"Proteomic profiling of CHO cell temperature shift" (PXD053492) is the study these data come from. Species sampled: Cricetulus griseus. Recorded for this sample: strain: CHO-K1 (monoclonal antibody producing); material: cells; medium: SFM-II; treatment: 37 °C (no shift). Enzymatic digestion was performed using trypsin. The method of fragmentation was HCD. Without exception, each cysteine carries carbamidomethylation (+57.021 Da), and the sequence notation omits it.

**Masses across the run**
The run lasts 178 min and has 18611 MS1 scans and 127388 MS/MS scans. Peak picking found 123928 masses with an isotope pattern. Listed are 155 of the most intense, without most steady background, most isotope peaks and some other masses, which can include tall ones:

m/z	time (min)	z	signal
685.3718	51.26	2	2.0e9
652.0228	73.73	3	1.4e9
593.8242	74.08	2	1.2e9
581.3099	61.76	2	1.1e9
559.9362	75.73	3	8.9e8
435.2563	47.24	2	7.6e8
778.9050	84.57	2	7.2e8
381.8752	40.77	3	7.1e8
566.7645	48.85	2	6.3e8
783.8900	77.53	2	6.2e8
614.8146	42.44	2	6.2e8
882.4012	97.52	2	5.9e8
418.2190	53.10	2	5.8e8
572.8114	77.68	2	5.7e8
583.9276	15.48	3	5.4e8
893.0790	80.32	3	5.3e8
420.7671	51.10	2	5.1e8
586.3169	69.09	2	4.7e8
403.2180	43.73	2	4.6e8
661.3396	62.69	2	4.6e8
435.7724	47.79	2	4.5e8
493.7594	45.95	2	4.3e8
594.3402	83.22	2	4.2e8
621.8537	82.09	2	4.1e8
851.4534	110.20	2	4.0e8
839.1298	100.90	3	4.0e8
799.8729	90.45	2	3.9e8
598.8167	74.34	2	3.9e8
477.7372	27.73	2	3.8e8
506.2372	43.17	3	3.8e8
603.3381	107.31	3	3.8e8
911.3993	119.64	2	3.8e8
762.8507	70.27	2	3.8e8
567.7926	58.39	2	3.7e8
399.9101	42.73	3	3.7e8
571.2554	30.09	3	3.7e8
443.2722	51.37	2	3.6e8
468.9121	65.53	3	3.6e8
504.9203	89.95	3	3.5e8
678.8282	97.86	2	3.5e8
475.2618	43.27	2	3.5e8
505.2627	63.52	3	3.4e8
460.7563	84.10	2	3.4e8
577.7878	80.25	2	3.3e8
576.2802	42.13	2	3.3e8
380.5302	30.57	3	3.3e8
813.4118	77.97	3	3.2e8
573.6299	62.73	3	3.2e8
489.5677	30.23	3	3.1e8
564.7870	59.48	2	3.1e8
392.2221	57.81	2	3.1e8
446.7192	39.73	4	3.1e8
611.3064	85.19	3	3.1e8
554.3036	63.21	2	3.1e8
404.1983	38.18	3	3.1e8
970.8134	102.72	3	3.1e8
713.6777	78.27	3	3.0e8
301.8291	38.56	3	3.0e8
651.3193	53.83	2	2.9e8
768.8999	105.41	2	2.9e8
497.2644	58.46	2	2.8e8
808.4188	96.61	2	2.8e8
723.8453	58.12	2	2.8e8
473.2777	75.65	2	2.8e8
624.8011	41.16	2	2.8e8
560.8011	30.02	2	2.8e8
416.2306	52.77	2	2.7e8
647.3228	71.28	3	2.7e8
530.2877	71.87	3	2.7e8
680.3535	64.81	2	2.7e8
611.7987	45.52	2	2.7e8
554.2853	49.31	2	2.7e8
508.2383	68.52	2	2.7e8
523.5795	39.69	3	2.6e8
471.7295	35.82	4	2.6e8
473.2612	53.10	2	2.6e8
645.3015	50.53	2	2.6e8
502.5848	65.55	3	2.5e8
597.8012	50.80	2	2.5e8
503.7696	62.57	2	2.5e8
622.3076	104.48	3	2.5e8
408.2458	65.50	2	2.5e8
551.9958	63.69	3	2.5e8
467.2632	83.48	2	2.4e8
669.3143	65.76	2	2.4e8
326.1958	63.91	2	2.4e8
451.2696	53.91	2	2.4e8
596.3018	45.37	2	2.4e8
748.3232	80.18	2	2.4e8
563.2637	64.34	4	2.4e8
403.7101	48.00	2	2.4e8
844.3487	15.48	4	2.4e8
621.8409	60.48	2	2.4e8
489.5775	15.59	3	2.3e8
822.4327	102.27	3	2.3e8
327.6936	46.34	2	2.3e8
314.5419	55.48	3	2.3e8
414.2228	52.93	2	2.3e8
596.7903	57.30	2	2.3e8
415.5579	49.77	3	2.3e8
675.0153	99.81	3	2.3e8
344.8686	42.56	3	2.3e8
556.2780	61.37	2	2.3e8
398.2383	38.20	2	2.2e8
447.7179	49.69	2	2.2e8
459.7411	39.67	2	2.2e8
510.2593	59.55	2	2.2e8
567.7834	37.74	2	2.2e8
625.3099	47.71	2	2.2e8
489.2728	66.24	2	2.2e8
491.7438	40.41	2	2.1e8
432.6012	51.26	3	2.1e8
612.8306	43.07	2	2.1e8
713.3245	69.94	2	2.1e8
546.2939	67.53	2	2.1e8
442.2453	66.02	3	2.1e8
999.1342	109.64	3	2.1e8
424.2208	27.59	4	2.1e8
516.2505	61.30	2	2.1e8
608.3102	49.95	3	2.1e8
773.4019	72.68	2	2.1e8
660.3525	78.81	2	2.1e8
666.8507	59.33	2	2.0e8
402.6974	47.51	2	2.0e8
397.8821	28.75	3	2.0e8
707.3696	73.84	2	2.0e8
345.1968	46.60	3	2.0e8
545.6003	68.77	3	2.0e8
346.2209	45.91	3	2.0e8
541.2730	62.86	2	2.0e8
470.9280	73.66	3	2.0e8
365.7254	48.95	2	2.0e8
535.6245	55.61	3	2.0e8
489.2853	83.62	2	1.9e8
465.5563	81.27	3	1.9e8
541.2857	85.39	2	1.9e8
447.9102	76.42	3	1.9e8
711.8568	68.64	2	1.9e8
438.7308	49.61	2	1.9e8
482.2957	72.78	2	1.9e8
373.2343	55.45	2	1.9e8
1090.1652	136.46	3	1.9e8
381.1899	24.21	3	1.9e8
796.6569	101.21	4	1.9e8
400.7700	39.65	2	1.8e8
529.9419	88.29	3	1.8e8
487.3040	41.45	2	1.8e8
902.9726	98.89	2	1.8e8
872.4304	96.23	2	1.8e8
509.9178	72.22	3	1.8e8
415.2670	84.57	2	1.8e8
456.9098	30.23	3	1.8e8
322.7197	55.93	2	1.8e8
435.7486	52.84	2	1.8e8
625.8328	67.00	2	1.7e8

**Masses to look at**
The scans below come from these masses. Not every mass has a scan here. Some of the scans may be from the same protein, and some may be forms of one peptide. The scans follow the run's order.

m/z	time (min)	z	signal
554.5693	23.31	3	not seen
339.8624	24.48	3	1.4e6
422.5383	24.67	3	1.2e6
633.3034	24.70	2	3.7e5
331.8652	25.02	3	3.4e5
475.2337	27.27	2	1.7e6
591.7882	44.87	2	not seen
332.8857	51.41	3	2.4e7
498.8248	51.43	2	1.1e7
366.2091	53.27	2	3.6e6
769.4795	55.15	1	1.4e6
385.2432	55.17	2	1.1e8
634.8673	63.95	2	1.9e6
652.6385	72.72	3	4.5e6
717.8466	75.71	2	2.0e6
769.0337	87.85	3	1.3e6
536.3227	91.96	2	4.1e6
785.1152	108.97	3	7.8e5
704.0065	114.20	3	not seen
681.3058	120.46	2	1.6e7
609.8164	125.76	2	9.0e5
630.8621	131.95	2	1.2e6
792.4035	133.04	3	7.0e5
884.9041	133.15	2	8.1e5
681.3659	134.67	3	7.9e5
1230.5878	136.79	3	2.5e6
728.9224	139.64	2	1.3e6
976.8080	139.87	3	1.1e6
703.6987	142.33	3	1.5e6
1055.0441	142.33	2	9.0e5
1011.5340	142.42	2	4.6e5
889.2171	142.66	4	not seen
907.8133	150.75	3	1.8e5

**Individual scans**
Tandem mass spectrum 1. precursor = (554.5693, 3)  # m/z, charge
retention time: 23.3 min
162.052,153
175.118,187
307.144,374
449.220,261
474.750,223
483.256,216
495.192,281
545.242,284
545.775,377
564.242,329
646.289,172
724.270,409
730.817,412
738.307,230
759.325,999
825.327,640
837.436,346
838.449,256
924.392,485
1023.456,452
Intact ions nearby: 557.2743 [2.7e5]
What it could be:
1. GSGGNEHVVTCDAACK | 0.99
From: Transmembrane protein 214 (Tmem214, A0A8C2MYY7)
Labelled peaks: 759.325 y_14++, 825.327 y_7, 924.392 y_8, 1023.456 y_9, 730.817 y_13++, 724.270 y_6, 307.144 y_2, 564.242 y_5, 449.220 y_4, 738.307 b_8

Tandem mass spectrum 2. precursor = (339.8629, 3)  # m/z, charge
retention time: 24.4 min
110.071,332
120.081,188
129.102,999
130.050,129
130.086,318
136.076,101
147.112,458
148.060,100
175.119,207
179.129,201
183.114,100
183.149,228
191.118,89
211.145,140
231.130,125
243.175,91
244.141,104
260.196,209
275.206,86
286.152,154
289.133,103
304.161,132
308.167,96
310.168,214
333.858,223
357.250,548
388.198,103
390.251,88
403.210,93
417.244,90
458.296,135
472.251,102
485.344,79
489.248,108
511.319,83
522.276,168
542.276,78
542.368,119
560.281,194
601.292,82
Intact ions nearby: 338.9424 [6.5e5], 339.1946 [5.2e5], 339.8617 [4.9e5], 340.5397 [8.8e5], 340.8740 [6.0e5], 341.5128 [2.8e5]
What it could be:
1. CKVTATPLK | 0.99
From: Pre-rRNA-processing protein TSR2 homolog (Tsr2, A0A061HUT4)
Labelled peaks: 129.102 y_1-H2O, 357.250 y_3, 147.112 y_1, 130.086 y_1-NH3, 333.858 prec-H2O+++, 260.196 y_2, 179.129 y_3++, 560.281 b_5, 458.296 y_4, 489.248 b_4, 388.198 b_3, 289.133 b_2, 511.319 y_5-H2O, 542.276 b_5-H2O

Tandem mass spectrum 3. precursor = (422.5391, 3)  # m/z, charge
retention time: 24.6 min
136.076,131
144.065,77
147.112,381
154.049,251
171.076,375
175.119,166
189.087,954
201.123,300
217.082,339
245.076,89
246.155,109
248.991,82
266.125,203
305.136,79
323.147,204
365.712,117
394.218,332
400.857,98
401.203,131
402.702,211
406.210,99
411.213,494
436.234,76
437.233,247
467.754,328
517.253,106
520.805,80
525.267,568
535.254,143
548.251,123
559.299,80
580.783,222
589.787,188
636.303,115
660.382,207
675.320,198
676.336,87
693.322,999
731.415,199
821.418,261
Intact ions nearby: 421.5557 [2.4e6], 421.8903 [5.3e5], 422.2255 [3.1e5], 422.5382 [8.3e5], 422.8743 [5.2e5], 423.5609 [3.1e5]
What it could be:
1. SEDLKGTECVK | 0.99
From: Zinc finger RNA-binding protein (Zfr, A0A9J7JD48)
Labelled peaks: 693.322 y_6, 189.087 a_2, 525.267 y_9++, 411.213 y_7++, 147.112 y_1, 217.082 b_2, 467.754 y_8++, 821.418 y_7, 580.783 y_10-H2O++, 402.702 y_7-NH3++, 589.787 y_10++, 535.254 y_4, 636.303 y_5, 406.210 y_3, 245.076 internal ED

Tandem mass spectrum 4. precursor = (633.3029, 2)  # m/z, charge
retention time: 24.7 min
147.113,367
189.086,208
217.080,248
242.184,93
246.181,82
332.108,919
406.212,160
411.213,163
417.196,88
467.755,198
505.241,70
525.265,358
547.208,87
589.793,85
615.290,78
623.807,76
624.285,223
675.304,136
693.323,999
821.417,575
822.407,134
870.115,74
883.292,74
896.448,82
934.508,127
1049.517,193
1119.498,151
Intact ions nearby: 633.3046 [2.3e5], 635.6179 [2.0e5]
Same neutral mass as scan 3, at another charge and at about the same time. Shared peaks include scan 3's y_1, y_3, y_6, y_7, y_7++, y_8++, y_9++ and y_10++.
What it could be:
1. SEDLKGTECVK | 0.99
From: Zinc finger RNA-binding protein (Zfr, A0A9J7JD48)
Labelled peaks: 693.323 y_6, 332.108 b_3, 821.417 y_7, 147.113 y_1, 525.265 y_9++, 217.080 b_2, 189.086 a_2, 467.755 y_8++, 411.213 y_7++, 406.212 y_3, 1119.498 b_10, 934.508 y_8, 242.184 internal LK, 589.793 y_10++, 246.181 y_2

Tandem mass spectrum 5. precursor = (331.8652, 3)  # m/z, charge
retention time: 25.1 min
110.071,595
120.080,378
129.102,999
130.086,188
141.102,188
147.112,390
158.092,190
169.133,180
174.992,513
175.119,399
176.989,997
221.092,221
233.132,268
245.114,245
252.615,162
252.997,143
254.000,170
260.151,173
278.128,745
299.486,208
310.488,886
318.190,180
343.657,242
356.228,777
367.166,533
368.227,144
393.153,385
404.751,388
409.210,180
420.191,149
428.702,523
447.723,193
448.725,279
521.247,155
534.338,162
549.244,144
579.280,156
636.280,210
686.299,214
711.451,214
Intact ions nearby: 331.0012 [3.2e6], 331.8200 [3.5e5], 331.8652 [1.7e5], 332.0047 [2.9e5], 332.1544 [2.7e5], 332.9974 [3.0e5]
What it could be:
1. NAPPTRLPK | 0.75
From: Peptidylglycine alpha-amidating monooxygenase (Pam, A0A8C2LX73), if the peptide is right
Labelled peaks: 129.102 y_1-H2O, 356.228 y_6++, 147.112 y_1, 404.751 y_7++, 711.451 y_6, 158.092 a_2, 130.086 y_1-NH3

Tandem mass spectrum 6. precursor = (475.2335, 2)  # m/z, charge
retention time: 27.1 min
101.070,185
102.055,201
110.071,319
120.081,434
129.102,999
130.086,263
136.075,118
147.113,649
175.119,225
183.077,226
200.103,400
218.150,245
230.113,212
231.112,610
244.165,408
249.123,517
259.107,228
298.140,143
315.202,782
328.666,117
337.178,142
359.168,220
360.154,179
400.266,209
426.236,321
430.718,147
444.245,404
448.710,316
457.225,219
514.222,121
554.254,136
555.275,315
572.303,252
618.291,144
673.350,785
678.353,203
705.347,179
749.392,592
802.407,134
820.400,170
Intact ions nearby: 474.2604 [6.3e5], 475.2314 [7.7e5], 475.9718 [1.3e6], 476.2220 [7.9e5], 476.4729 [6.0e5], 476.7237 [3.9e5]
What it could be:
1. EFTQEPAK | 0.99
From: Protein arginine N-methyltransferase 5 (Prmt5, A0A8C2M5Z9)
Labelled peaks: 129.102 y_1-H2O, 673.350 y_6, 315.202 y_3, 147.113 y_1, 249.123 a_2, 120.081 imm F, 444.245 y_4, 426.236 y_4-H2O, 555.275 y_5-NH3, 130.086 y_1-NH3, 572.303 y_5, 218.150 y_2, 259.107 b_2-H2O, 230.113 internal TQ, 102.055 a_1, 101.070 imm Q, 360.154 b_3-H2O, 298.140 internal EPA, 337.178 y_6++, 802.407 y_7-H2O, 328.666 y_6-NH3++

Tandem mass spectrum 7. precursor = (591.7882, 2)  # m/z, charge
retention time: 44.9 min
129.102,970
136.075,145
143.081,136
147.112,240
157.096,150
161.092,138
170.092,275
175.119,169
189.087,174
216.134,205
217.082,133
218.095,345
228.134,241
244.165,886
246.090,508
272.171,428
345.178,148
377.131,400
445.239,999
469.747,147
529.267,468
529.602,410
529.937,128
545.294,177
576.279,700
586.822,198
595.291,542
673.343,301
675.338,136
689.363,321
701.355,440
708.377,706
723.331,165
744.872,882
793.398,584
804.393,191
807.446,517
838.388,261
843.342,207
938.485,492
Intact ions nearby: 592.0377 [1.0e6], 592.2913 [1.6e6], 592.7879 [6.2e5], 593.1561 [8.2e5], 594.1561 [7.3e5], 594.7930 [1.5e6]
What it could be: not identified

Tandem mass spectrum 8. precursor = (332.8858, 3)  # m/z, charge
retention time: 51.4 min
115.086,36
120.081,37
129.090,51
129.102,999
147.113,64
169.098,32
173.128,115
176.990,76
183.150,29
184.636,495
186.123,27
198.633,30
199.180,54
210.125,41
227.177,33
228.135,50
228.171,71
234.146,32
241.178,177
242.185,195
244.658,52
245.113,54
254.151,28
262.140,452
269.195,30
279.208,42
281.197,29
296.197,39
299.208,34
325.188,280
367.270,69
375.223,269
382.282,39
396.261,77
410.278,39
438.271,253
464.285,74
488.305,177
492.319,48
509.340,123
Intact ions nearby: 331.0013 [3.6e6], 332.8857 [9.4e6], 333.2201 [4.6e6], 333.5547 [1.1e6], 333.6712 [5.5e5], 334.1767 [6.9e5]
What it could be:
1. VKAPLLLKD | 0.99
From: protein deglycase (Park7, G3IEU2)
Labelled peaks: 262.140 y_2, 375.223 y_3, 488.305 y_4, 509.340 b_5, 396.261 b_4, 228.171 b_2, 245.113 y_2-NH3, 244.658 y_4++, 492.319 b_5-NH3, 410.278 internal KAPL, 299.208 b_3, 198.633 b_4++, 281.197 b_3-H2O

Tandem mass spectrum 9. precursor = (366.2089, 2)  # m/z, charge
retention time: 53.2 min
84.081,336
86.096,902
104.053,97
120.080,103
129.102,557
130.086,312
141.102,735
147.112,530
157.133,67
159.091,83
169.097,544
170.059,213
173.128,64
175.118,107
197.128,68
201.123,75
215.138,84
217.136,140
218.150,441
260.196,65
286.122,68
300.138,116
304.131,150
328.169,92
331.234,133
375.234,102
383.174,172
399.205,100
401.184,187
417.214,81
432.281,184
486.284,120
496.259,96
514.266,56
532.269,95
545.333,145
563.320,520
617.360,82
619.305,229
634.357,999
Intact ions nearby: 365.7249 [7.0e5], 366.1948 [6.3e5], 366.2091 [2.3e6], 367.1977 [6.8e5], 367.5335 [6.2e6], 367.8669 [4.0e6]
What it could be:
1. KAEANAK | 0.90
From: Zinc finger protein 37 (Zfp37, A0A9J7FIZ8)
Labelled peaks: 129.102 y_1-H2O, 147.112 y_1, 218.150 y_2, 84.081 imm K-NH3, 130.086 y_1-NH3, 496.259 b_5-H2O, 532.269 y_5, 201.123 y_2-NH3, 514.266 b_5

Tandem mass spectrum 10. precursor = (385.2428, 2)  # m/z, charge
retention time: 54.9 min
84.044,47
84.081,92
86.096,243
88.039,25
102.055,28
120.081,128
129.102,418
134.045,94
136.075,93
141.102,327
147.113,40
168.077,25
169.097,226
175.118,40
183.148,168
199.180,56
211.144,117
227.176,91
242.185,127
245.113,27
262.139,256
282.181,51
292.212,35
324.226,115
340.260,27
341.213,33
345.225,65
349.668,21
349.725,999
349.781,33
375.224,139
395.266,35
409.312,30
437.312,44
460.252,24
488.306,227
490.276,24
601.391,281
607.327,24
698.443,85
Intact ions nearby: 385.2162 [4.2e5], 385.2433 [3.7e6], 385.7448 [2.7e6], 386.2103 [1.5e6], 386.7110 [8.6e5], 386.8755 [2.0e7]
Compared with scan 8, this peptide measures about 227.16 Da lighter. The peaks in common include that scan's y_2, y_3 and y_4. Moved by the same mass: that scan's b_4 to 169.097 (b_2 here), b_5 to 282.181 (b_3 here).
What it could be:
1. APLLLKD | 0.99
From: protein deglycase (Park7, G3IEU2)
Labelled peaks: 349.725 y_6++, 141.102 a_2, 601.391 y_5, 262.139 y_2, 86.096 imm L/I, 488.306 y_4, 169.097 b_2, 183.148 internal PL-CO, 375.224 y_3, 242.185 internal LK, 211.144 internal PL, 324.226 internal PLL, 134.045 y_1, 84.081 imm K-NH3, 227.176 internal LL, 698.443 y_6, 199.180 internal LL-CO, 282.181 b_3, 437.312 internal PLLL, 395.266 b_4, 341.213 y_6-NH3++, 245.113 y_2-NH3, 340.260 internal LLL, 88.039 imm D

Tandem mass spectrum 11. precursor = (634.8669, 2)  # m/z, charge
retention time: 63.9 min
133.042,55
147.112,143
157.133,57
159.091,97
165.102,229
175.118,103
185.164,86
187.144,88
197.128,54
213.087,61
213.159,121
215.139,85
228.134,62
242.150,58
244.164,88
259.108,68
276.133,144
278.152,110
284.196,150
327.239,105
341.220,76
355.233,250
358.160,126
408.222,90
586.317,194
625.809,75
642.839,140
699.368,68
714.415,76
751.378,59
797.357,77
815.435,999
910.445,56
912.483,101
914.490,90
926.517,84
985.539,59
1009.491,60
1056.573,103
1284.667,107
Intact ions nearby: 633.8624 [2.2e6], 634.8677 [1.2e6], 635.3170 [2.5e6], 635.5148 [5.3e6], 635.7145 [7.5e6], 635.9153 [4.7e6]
What it could be:
1. VLAAVPSAGSLQR | 0.85
From: Protein scribble homolog (Scrib, A0A9J7FGR0)
Labelled peaks: 815.435 y_8, 355.233 b_4, 284.196 b_3, 213.159 b_2, 327.239 a_4, 175.118 y_1, 1056.573 y_11, 408.222 y_8++, 185.164 a_2, 985.539 y_10, 242.150 internal LQ, 197.128 internal VP

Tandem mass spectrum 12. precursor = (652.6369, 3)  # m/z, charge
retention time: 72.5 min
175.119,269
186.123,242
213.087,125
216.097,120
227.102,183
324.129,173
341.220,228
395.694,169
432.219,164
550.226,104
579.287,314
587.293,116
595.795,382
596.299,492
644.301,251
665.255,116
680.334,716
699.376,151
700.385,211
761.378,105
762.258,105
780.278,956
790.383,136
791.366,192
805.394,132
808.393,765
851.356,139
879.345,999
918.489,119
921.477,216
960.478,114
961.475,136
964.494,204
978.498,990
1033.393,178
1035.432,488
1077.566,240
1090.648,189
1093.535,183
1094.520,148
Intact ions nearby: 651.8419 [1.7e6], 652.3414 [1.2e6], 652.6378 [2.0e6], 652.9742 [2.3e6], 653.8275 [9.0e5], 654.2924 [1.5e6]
What it could be:
1. HGEPEDDVVGLQTFQER | 0.99
From: Nuclear pore complex protein Nup155 (Nup155, A0A8C2N6I4)
Labelled peaks: 879.345 b_8, 978.498 y_8, 780.278 b_7, 808.393 y_6, 680.334 y_5, 1035.432 b_10, 579.287 y_4, 175.119 y_1, 1077.566 y_9, 921.477 y_7, 791.366 y_6-NH3, 227.102 internal EP, 324.129 b_3, 395.694 y_6-H2O++, 432.219 y_3, 851.356 a_8, 961.475 y_8-NH3, 790.383 y_6-H2O, 665.255 b_6, 960.478 y_8-H2O, 550.226 b_5

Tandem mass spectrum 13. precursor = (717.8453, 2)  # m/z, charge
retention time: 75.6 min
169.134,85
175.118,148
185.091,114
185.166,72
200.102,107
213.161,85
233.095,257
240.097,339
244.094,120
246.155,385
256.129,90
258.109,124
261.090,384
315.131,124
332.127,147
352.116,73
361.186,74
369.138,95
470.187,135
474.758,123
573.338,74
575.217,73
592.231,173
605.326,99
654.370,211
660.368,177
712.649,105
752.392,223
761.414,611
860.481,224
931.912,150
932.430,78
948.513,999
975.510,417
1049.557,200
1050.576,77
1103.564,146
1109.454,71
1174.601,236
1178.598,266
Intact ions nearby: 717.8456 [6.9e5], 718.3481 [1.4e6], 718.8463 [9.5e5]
What it could be:
1. MEAQDVTSVIDAR | 0.99
From: U3 small nucleolar RNA-associated protein 25 homolog (Utp25, A0A8C2QLE2)
Labelled peaks: 761.414 y_7, 975.510 y_9, 246.155 y_2, 261.090 b_2, 233.095 a_2, 1174.601 y_11, 860.481 y_8, 660.368 y_6, 175.118 y_1, 332.127 b_3, 1103.564 y_10, 315.131 internal AQD, 244.094 internal QD, 200.102 internal AQ, 213.161 internal VI, 361.186 y_3, 573.338 y_5, 575.217 b_5, 185.166 internal VI-CO
Probable second peptide in the scan: EQETPVFTELSR, 2+, precursor 718.35. Ions: 258.109 b_2, 605.326 y_5, 752.392 y_6, 932.430 b_8, 948.513 y_8, 1049.557 y_9, 1178.598 y_10

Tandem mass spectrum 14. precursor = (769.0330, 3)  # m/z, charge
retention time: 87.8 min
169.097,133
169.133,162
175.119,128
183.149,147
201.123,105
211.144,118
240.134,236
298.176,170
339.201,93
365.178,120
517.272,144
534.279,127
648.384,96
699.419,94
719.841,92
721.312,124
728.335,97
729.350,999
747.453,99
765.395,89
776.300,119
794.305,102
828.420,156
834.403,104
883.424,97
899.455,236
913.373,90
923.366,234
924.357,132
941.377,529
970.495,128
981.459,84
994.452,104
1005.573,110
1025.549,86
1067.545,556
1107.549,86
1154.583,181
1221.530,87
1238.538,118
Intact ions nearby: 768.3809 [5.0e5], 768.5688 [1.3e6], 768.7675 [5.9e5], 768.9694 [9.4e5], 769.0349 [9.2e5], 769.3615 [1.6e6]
What it could be:
1. HNYYESFPLSPAAVPDNVER | 0.99
From: Bifunctional arginine demethylase and lysyl-hydroxylase JMJD6 (Jmjd6, A0A9J7GBN2)
Labelled peaks: 729.350 y_6, 1067.545 y_10, 941.377 b_7, 240.134 internal PAA, 899.455 y_8, 923.366 b_7-H2O, 1154.583 y_11, 298.176 internal PLS, 828.420 y_7, 183.149 internal PL-CO, 517.272 y_4, 169.097 internal PA, 924.357 b_7-NH3, 970.495 y_9, 175.119 y_1, 534.279 y_10++, 365.178 y_6++, 776.300 b_6-H2O, 1238.538 b_10, 211.144 internal PL, 201.123 internal LS, 794.305 b_6, 339.201 internal PAAV, 1221.530 b_10-NH3

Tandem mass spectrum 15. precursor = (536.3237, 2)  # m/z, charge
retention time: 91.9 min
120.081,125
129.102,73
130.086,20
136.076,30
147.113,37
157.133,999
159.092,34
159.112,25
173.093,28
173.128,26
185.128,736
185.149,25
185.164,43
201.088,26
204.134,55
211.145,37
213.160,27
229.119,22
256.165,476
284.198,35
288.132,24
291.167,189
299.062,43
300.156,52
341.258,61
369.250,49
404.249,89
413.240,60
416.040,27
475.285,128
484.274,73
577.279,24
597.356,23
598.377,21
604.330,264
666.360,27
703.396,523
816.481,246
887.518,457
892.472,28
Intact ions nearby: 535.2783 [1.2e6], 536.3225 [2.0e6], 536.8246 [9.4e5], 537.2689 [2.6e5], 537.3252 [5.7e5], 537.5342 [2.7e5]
What it could be:
1. ALAIVEALSGK | 0.99
From: protein deglycase (Park7, G3IEU2)
Labelled peaks: 157.133 a_2, 185.128 b_2, 703.396 y_7, 256.165 b_3, 887.518 y_9, 604.330 y_6, 816.481 y_8, 291.167 y_3, 475.285 y_5, 404.249 y_4, 129.102 y_1-H2O, 413.240 internal AIVE, 204.134 y_2, 300.156 internal VEA, 369.250 b_4, 185.164 internal IV-CO, 147.113 y_1, 284.198 internal AIV, 173.093 internal EA-CO, 213.160 internal IV, 201.088 internal EA, 597.356 b_6, 229.119 internal VE, 130.086 y_1-NH3

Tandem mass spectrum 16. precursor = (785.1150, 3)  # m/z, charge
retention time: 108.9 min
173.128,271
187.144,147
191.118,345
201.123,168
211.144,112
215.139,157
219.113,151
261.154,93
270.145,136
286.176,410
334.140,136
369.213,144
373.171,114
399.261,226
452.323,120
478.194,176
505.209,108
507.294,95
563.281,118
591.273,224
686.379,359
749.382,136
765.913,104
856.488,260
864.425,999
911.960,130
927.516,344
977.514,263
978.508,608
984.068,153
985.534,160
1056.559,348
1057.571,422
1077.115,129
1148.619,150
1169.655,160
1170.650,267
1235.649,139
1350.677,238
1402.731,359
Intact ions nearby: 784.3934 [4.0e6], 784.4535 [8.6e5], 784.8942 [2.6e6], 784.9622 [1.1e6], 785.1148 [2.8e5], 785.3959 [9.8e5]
What it could be:
1. TVSVLPILKPGSVVVDGPFATEK | 0.90
From: NHL repeat-containing protein 2 (Nhlrc2, A0A8C2QI68)
Labelled peaks: 286.176 internal VSV, 1402.731 y_14, 927.516 y_18++, 173.128 a_2, 399.261 internal VSVL, 201.123 b_2, 984.068 y_19++, 369.213 b_4-H2O, 270.145 b_3-H2O, 749.382 y_7, 1077.115 y_21++, 452.323 internal PILK, 765.913 y_15++
Probable second peptide in the scan: AFDSGIIPMEFVNK, 2+, precursor 784.39. Ions: 219.113 b_2, 261.154 y_2, 334.140 b_3, 478.194 b_5, 507.294 y_4, 864.425 y_7, 977.514 y_8

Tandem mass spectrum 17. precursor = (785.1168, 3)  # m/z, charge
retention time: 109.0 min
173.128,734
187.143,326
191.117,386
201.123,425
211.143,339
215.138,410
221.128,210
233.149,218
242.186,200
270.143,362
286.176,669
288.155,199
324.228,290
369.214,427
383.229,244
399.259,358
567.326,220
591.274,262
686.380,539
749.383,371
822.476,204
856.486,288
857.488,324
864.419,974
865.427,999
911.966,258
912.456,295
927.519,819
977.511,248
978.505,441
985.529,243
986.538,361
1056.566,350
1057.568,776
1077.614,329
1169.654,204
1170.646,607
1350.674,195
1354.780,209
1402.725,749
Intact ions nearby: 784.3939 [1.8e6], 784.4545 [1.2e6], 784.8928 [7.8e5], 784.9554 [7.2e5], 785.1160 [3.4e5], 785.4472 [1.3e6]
Same precursor as scan 16 and at about the same time. Shared peaks include scan 16's b_2, y_7, y_14 and y_18++.
What it could be:
1. TVSVLPILKPGSVVVDGPFATEK | 0.90
From: NHL repeat-containing protein 2 (Nhlrc2, A0A8C2QI68)
Labelled peaks: 865.427 y_8 isotope, 864.419 y_8, 927.519 y_18++, 1402.725 y_14, 173.128 a_2, 369.214 b_4-H2O, 201.123 b_2, 749.383 y_7, 270.143 b_3-H2O, 324.228 internal LPI, 288.155 b_3
Probable second peptide in the scan: TIAIIAEGIPEALTR, 2+, precursor 784.45. Ions: 215.138 b_2, 286.176 b_3, 399.259 b_4, 686.380 y_6, 856.486 y_8, 985.529 y_9, 1056.566 y_10, 1169.654 y_11

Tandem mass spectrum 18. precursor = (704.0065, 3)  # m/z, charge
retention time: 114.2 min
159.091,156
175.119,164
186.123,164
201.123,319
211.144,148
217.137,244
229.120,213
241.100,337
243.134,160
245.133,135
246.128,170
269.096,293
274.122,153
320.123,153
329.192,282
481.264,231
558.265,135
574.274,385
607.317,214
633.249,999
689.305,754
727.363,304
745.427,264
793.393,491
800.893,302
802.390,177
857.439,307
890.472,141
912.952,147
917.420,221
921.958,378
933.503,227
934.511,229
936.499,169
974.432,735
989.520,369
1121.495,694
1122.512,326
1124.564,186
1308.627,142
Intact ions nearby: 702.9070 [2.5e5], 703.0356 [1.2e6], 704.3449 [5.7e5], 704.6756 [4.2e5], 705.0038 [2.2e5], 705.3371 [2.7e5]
What it could be:
1. LDQLHWPVFGDLDNMGPR | 0.99
From: Eukaryotic elongation factor 2 kinase (I79_023295, G3IHK4)
Labelled peaks: 689.305 y_6, 974.432 y_9, 1121.495 y_10, 793.393 b_6, 574.274 y_5, 989.520 b_8, 201.123 a_2, 329.192 y_3, 917.420 y_8, 607.317 b_5, 229.120 b_2, 802.390 y_7, 175.119 y_1, 159.091 imm W, 320.123 internal FGD, 1308.627 b_11

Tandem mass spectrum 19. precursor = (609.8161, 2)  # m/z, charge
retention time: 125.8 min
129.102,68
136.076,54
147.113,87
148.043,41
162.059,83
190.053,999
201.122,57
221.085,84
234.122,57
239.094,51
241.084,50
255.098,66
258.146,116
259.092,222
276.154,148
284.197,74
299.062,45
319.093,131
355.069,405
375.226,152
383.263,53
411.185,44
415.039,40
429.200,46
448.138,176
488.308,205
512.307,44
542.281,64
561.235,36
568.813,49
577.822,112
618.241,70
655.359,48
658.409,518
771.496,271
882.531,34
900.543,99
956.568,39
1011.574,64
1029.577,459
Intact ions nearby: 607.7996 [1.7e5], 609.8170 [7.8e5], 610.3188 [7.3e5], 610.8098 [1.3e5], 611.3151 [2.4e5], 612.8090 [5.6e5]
What it could be:
1. [+42.0106]-M[+15.9949]EEIGILVEK | 0.99
From: 26S proteasome regulatory subunit 6B (Psmc4, A0A9J7GMB7)
Labelled peaks: 190.053 b_1, 658.409 y_6, 1029.577 y_9, 771.496 y_7, 259.092 internal EE, 488.308 y_4, 448.138 b_3, 375.226 y_3, 276.154 y_2, 319.093 b_2, 258.146 y_2-H2O, 577.822 prec-CH4SO++, 900.543 y_8, 147.113 y_1, 162.059 a_1, 284.197 internal IGI, 618.241 b_5, 129.102 y_1-H2O, 255.098 b_2-CH4SO, 1011.574 y_9-H2O, 383.263 internal GILV, 241.084 internal EE-H2O, 429.200 internal EEIG, 882.531 y_8-H2O

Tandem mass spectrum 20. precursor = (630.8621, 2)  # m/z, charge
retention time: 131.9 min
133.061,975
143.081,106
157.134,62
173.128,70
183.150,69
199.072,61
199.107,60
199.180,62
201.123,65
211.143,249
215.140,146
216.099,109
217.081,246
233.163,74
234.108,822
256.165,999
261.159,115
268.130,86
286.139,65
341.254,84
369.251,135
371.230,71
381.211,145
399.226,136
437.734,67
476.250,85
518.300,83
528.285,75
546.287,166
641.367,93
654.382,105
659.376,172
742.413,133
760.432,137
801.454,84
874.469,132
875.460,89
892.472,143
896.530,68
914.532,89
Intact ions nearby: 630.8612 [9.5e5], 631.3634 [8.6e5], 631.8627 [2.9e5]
What it could be:
1. AAILPTSIFLTN | 0.99
From: Protein arginine N-methyltransferase 5 (Prmt5, A0A8C2M5Z9)
Labelled peaks: 256.165 b_3, 133.061 y_1, 234.108 y_2, 211.143 internal LP, 217.081 y_2-NH3, 659.376 internal PTSIFL, 215.140 internal LT, 892.472 y_8, 399.226 internal LPTS, 369.251 b_4, 874.469 y_8-H2O, 261.159 internal IF, 216.099 y_2-H2O, 143.081 b_2, 654.382 b_7, 914.532 b_9, 268.130 internal PTS-H2O, 476.250 y_4-H2O, 341.254 a_4, 233.163 internal IF-CO, 173.128 internal SI-CO, 183.150 internal LP-CO, 896.530 b_9-H2O, 286.139 internal PTS, 201.123 internal SI, 199.107 internal PT

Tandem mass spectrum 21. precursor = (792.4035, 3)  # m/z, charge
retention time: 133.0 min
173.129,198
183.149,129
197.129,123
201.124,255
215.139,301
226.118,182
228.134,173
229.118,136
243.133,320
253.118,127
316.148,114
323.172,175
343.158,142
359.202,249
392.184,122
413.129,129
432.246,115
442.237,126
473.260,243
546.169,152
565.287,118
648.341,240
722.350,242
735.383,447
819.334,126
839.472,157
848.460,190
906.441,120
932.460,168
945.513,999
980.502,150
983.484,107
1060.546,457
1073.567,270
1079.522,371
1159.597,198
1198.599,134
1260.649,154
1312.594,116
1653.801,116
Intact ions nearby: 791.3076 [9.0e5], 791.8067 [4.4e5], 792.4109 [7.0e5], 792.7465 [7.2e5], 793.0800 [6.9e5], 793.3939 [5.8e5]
What it could be:
1. ELLGSLTQCLTVDPLSTSVWR | 0.90
From: Transmembrane protein 214 (Tmem214, A0A8C2MYY7)
Labelled peaks: 945.513 y_8, 1060.546 y_9, 735.383 y_6, 243.133 b_2, 215.139 a_2, 201.124 internal SL, 473.260 y_8++, 648.341 y_5, 1159.597 y_10, 173.129 internal SL-CO, 848.460 y_7, 1260.649 y_11, 1198.599 b_11-H2O, 316.148 internal TVD

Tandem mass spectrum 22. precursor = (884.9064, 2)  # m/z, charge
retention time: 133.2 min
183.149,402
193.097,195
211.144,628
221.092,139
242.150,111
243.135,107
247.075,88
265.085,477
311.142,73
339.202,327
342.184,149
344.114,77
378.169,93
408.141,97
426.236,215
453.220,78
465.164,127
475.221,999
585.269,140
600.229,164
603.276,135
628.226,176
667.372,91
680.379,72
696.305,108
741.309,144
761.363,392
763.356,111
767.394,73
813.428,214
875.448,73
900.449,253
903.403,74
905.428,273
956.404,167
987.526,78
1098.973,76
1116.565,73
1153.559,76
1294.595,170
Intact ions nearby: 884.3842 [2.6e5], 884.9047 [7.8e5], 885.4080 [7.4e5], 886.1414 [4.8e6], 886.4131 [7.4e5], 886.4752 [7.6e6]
What it could be:
1. GYEDYLQSPLQPLMD | 0.99
From: Protein arginine N-methyltransferase 5 (Prmt5, A0A8C2M5Z9)
Labelled peaks: 475.221 y_4, 211.144 internal PL, 265.085 y_2, 183.149 internal PL-CO, 339.202 internal PLQ, 900.449 y_8, 426.236 internal LQSP, 193.097 a_2, 628.226 b_5, 1294.595 b_11, 956.404 b_8, 600.229 a_5, 342.184 internal PLM, 741.309 b_6, 585.269 y_5-H2O, 221.092 b_2, 603.276 y_5, 465.164 b_4, 242.150 internal LQ, 408.141 internal YED, 378.169 y_3, 247.075 y_2-H2O, 680.379 internal PLQPLM

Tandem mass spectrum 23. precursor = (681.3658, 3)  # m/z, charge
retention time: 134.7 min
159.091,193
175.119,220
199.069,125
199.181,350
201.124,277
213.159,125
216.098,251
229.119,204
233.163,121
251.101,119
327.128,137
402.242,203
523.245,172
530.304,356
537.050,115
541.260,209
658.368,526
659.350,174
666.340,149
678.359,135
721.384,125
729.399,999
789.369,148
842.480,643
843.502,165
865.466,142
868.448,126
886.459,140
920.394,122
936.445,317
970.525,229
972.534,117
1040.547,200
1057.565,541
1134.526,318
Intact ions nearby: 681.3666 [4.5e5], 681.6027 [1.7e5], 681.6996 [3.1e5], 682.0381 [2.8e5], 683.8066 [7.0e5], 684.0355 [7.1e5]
What it could be:
1. ESQTLLDVVSQLAQQNLR | 0.99
From: Mitochondrial ribonuclease P catalytic subunit (Prorp, A0A9J7G3S6)
Labelled peaks: 729.399 y_6, 842.480 y_7, 1057.565 y_9, 658.368 y_5, 530.304 y_4, 201.124 internal LD-CO, 216.098 internal SQ, 970.525 y_8, 175.119 y_1, 541.260 b_5-H2O, 229.119 internal LD, 402.242 y_3, 1040.547 y_9-NH3, 886.459 b_8, 327.128 b_3-H2O, 868.448 b_8-H2O, 199.069 b_2-H2O

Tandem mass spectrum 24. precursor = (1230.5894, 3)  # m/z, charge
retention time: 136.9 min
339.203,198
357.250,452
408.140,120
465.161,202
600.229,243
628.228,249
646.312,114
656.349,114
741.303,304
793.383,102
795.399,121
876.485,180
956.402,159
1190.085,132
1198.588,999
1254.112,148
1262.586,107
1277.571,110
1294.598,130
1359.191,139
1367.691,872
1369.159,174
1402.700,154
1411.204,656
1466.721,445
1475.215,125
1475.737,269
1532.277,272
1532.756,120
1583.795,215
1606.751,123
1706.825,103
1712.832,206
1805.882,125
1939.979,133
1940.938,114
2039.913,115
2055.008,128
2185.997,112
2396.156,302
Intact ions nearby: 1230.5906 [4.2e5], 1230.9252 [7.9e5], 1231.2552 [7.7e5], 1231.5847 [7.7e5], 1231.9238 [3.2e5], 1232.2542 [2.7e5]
Compared with scan 22, this peptide measures about 1920.95 Da heavier. The peaks in common include that scan's b_4, b_5, b_6, b_8 and b_11. Moved by the same mass: scan 22's y_4 to 2396.156 (y_20 here).
What it could be:
1. GYEDYLQSPLQPLMDNLESQTYEVFEKDPIK | 0.90
From: Protein arginine N-methyltransferase 5 (Prmt5, A0A8C2M5Z9)
Labelled peaks: 1198.588 y_20++, 1367.691 y_23++, 1411.204 y_24++, 357.250 y_3, 1466.721 y_25-NH3++, 741.303 b_6, 2396.156 y_20, 628.228 b_5, 600.229 a_5, 1583.795 y_13, 1712.832 y_14, 465.161 b_4, 339.203 internal PLQ, 876.485 y_7, 956.402 b_8, 1402.700 y_24-NH3++, 1254.112 y_21-NH3++, 1359.191 y_23-NH3++, 1939.979 y_16, 1190.085 y_20-NH3++, 1294.598 b_11, 2055.008 y_17, 1475.215 y_25++, 408.140 internal YED, 1277.571 b_11-NH3

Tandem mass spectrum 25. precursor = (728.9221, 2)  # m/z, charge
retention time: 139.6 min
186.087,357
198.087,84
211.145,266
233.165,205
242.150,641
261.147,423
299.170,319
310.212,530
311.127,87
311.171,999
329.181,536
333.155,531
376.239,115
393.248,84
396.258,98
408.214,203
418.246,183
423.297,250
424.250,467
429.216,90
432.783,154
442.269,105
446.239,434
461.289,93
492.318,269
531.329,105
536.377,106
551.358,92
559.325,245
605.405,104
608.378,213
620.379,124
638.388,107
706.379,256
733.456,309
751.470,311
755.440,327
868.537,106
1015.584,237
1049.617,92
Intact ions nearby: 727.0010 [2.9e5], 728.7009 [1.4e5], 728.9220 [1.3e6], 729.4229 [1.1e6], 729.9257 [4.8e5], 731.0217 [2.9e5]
What it could be:
1. IQSIPLVIGQFLE | 0.98
From: 26S proteasome regulatory subunit 6B (Psmc4, A0A9J7GMB7)
Labelled peaks: 311.171 b_3-H2O, 242.150 b_2, 329.181 b_3, 333.155 internal GQF, 310.212 internal PLV, 424.250 b_4-H2O, 446.239 internal IGQF, 261.147 y_2, 186.087 internal GQ, 299.170 internal IGQ, 751.470 b_7, 733.456 b_7-H2O, 211.145 internal IP, 706.379 y_6, 423.297 internal IPLV, 1015.584 y_9, 608.378 internal PLVIGQ, 408.214 y_3, 442.269 b_4, 1049.617 b_10

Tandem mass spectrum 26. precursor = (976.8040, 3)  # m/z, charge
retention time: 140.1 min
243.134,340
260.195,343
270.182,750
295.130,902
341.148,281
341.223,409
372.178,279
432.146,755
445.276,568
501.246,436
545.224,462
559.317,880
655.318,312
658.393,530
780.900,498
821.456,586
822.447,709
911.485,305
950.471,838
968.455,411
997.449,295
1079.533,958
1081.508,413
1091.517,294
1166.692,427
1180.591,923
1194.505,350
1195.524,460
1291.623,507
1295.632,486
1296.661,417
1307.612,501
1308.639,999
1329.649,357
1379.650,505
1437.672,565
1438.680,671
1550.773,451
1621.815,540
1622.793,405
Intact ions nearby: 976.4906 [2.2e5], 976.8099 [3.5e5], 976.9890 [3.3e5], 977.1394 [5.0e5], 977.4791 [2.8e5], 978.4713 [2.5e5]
What it could be:
1. GVLACLDGYMNIALEQTEEYVNGQLK | 0.99
From: U6 snRNA-associated Sm-like protein LSm6 (Lsm6, G3H9H3)
Labelled peaks: 1308.639 y_11, 1079.533 y_9, 1180.591 y_10, 559.317 y_5, 270.182 b_3, 1438.680 y_12 isotope, 821.456 y_7, 445.276 y_4, 1437.672 y_12, 1621.815 y_14, 658.393 y_6, 1291.623 y_11-NH3, 1307.612 b_12, 1550.773 y_13, 501.246 b_5, 341.223 b_4, 1194.505 b_11, 260.195 y_2, 243.134 internal LE, 1091.517 y_19-H2O++

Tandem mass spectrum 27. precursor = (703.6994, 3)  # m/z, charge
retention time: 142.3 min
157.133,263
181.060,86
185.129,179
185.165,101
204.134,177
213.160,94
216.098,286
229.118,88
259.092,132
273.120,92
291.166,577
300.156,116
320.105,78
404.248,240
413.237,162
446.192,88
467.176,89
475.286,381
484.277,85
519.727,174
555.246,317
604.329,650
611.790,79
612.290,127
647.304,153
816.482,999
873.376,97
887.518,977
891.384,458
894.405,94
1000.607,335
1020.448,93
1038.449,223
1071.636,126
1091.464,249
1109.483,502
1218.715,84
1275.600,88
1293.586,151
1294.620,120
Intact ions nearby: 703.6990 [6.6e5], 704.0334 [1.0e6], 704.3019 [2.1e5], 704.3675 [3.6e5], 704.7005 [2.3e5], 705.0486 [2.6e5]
Relative to scan 15, this peptide measures about 1037.44 Da heavier. Recurring here: that scan's y_2, y_3, y_4, y_5, y_6, y_8 and y_9.
What it could be:
1. SQGPGTSFEFALAIVEALSGK | 0.99
From: protein deglycase (Park7, G3IEU2)
Labelled peaks: 816.482 y_8, 887.518 y_9, 604.329 y_6, 291.166 y_3, 1109.483 b_11, 891.384 b_9, 475.286 y_5, 1000.607 y_10, 216.098 b_2, 157.133 internal AL-CO, 1091.464 b_11-H2O, 404.248 y_4, 1038.449 b_10, 185.129 internal AL, 204.134 y_2, 413.237 internal AIVE, 1071.636 y_11, 300.156 internal VEA, 185.165 internal IV-CO, 873.376 b_9-H2O, 213.160 internal IV, 1020.448 b_10-H2O, 273.120 b_3, 1275.600 b_13-H2O, 229.118 internal VE, 1218.715 y_12

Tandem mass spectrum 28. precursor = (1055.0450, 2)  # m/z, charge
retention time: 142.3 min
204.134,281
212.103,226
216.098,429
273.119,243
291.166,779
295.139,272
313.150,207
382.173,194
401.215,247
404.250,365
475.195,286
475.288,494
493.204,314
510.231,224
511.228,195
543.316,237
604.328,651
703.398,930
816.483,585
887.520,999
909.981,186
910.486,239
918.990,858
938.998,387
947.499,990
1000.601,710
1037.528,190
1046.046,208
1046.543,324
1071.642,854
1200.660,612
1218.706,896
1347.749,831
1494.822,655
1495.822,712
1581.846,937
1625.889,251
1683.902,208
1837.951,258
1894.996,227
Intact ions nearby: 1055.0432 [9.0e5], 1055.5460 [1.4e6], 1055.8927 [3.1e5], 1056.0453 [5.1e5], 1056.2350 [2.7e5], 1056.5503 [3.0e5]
Same neutral mass as scan 27, at another charge and at about the same time. Shared peaks include scan 27's y_4, y_5, y_6, y_8, y_9, y_10, y_11 and y_12.
What it could be:
1. SQGPGTSFEFALAIVEALSGK | 0.99
From: protein deglycase (Park7, G3IEU2)
Labelled peaks: 887.520 y_9, 947.499 y_19++, 1581.846 y_15, 703.398 y_7, 1218.706 y_12, 918.990 y_18++, 1071.642 y_11, 1347.749 y_13, 291.166 y_3, 1495.822 y_14 isotope, 1000.601 y_10, 1494.822 y_14, 604.328 y_6, 816.483 y_8, 475.288 y_5, 216.098 b_2, 404.250 y_4, 1046.543 prec-H2O++ isotope, 204.134 y_2, 273.119 b_3, 910.486 y_18-H2O++ isotope, 212.103 internal GPG, 510.231 b_6-H2O, 1046.046 prec-H2O++, 313.150 internal GPGT, 909.981 y_18-H2O++

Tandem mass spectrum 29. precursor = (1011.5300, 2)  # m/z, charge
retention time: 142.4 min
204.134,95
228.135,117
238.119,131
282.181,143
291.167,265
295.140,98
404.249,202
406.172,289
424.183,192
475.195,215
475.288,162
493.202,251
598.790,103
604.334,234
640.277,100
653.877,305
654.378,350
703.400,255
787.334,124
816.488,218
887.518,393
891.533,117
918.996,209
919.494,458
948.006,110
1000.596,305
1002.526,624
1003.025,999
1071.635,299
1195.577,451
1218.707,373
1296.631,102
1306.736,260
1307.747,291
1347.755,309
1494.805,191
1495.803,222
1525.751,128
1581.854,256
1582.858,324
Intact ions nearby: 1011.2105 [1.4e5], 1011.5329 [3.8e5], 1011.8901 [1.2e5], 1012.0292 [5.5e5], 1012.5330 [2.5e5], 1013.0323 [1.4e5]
Compared with scan 28, this peptide measures about 87.03 Da lighter. Shared peaks include scan 28's y_9, y_10, y_11, y_12, y_13, y_14, y_15 and y_18++.
What it could be:
1. QGPGTSFEFALAIVEALSGK | 0.99
From: protein deglycase (Park7, G3IEU2)
Labelled peaks: 1003.025 prec-NH3++, 1002.526 prec-H2O++, 919.494 y_18++ isotope, 887.518 y_9, 1218.707 y_12, 1582.858 y_15 isotope, 1347.755 y_13, 1000.596 y_10, 1071.635 y_11, 291.167 y_3, 1581.854 y_15, 703.400 y_7, 604.334 y_6, 1495.803 y_14 isotope, 816.488 y_8, 918.996 y_18++, 404.249 y_4, 424.183 b_5-NH3, 1494.805 y_14, 475.288 y_5, 787.334 b_8-NH3, 204.134 y_2

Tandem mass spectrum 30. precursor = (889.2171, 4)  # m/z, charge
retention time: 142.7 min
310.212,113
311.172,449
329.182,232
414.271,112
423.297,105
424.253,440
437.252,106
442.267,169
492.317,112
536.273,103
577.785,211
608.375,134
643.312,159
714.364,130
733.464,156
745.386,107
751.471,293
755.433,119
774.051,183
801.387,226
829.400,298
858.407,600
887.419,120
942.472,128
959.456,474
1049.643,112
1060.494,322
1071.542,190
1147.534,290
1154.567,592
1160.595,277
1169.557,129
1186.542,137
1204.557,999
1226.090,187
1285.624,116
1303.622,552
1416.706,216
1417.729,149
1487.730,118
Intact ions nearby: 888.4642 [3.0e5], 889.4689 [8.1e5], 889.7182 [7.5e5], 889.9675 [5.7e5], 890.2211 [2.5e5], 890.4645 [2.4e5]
Compared with scan 25, this peptide measures about 2097.01 Da heavier. Shared peaks include scan 25's b_3, b_4 and b_7.
What it could be:
1. IQSIPLVIGQFLEAVDQNTAIVGSTTGSNYYVR | 0.90
From: 26S proteasome regulatory subunit 6B (Psmc4, A0A9J7GMB7)
Labelled peaks: 1204.557 y_11, 858.407 y_7, 1303.622 y_12, 959.456 y_8, 311.172 b_3-H2O, 424.253 b_4-H2O, 1060.494 y_9, 751.471 b_7, 1147.534 y_10, 329.182 b_3, 801.387 y_6, 1416.706 y_13, 442.267 b_4, 643.312 y_12-H2O++, 733.464 b_7-H2O, 1186.542 y_11-H2O, 608.375 internal PLVIGQ, 714.364 y_5, 1487.730 y_14, 1285.624 y_12-H2O, 310.212 internal PLV, 1049.643 b_10, 414.271 a_4, 437.252 y_3, 423.297 internal IPLV

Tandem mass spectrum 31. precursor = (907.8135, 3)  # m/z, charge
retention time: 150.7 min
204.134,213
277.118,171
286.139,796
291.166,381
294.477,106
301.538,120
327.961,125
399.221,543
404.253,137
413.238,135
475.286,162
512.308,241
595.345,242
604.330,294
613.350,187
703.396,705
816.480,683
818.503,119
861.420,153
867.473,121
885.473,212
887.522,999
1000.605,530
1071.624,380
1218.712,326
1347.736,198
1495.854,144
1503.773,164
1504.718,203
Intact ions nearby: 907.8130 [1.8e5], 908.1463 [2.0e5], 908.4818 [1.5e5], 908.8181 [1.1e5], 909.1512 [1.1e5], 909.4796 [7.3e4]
Against scan 27, this peptide measures about 612.34 Da heavier. The peaks in common include scan 27's y_4, y_5, y_6, y_8, y_9, y_10, y_11 and y_12. Moved by the same mass: that scan's b_3 to 885.473 (b_9 here).
What it could be:
1. DGLILTSQGPGTSFEFALAIVEALSGK | 0.99
From: protein deglycase (Park7, G3IEU2)
Labelled peaks: 887.522 y_9, 286.139 b_3, 703.396 y_7, 816.480 y_8, 399.221 b_4, 1000.605 y_10, 291.166 y_3, 1071.624 y_11, 1218.712 y_12, 604.330 y_6, 595.345 b_6-H2O, 512.308 b_5, 204.134 y_2, 885.473 b_9, 1347.736 y_13, 613.350 b_6, 277.118 internal FE, 475.286 y_5, 404.253 y_4, 413.238 internal AIVE

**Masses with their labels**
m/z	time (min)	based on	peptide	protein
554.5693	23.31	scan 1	GSGGNEHVVTCDAACK	Tmem214
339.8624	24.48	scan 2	CKVTATPLK	Tsr2
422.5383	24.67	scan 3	SEDLKGTECVK	Zfr
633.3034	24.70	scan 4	SEDLKGTECVK	Zfr
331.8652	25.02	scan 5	NAPPTRLPK (uncertain)	Pam, if the peptide is right
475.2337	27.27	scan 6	EFTQEPAK	Prmt5
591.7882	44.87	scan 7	unknown	-
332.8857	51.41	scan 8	VKAPLLLKD	Park7
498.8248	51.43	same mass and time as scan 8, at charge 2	VKAPLLLKD	Park7
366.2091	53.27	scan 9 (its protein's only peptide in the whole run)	KAEANAK	Zfp37 (rests on one peptide)
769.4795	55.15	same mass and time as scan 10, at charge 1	APLLLKD	Park7
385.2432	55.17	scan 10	APLLLKD	Park7
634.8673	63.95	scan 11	VLAAVPSAGSLQR	Scrib
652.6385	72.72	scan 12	HGEPEDDVVGLQTFQER	Nup155
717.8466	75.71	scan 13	MEAQDVTSVIDAR	Utp25
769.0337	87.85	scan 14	HNYYESFPLSPAAVPDNVER	Jmjd6
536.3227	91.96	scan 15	ALAIVEALSGK	Park7
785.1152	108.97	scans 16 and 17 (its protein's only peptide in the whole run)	TVSVLPILKPGSVVVDGPFATEK	Nhlrc2 (rests on one peptide)
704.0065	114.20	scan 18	LDQLHWPVFGDLDNMGPR	Eukaryotic elongation factor 2 kinase (G3IHK4)
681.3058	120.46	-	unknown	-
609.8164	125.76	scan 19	[+42.0106]-M[+15.9949]EEIGILVEK	Psmc4
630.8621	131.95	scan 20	AAILPTSIFLTN	Prmt5
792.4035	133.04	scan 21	ELLGSLTQCLTVDPLSTSVWR	Tmem214
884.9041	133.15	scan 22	GYEDYLQSPLQPLMD	Prmt5
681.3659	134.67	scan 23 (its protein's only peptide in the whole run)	ESQTLLDVVSQLAQQNLR	Prorp (rests on one peptide)
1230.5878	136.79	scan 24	GYEDYLQSPLQPLMDNLESQTYEVFEKDPIK	Prmt5
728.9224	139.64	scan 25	IQSIPLVIGQFLE	Psmc4
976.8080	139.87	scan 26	GVLACLDGYMNIALEQTEEYVNGQLK	Lsm6
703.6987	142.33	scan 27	SQGPGTSFEFALAIVEALSGK	Park7
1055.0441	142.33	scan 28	SQGPGTSFEFALAIVEALSGK	Park7
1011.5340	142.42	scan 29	QGPGTSFEFALAIVEALSGK	Park7
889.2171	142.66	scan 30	IQSIPLVIGQFLEAVDQNTAIVGSTTGSNYYVR	Psmc4
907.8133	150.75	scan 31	DGLILTSQGPGTSFEFALAIVEALSGK	Park7

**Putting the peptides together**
- Scans 1 and 21: 2 peptides of Transmembrane protein 214 (Tmem214, A0A8C2MYY7). These scans cover residues 383-403 and 453-468 of its 686 residues.
- Scans 6, 20, 22 and 24: 4 peptides of Protein arginine N-methyltransferase 5 (Prmt5, A0A8C2M5Z9). These scans cover residues 53-60, 228-239 and 303-333 of its 637 residues.
- Scans 8, 10, 15, 27, 28, 29 and 31: 6 peptides of protein deglycase (Park7, G3IEU2). These scans cover residues 149-175 and 181-189 of its 189 residues.
- Scans 19, 25 and 30: 3 peptides of 26S proteasome regulatory subunit 6B (Psmc4, A0A9J7GMB7). These scans cover residues 25-34 and 106-138 of its 442 residues.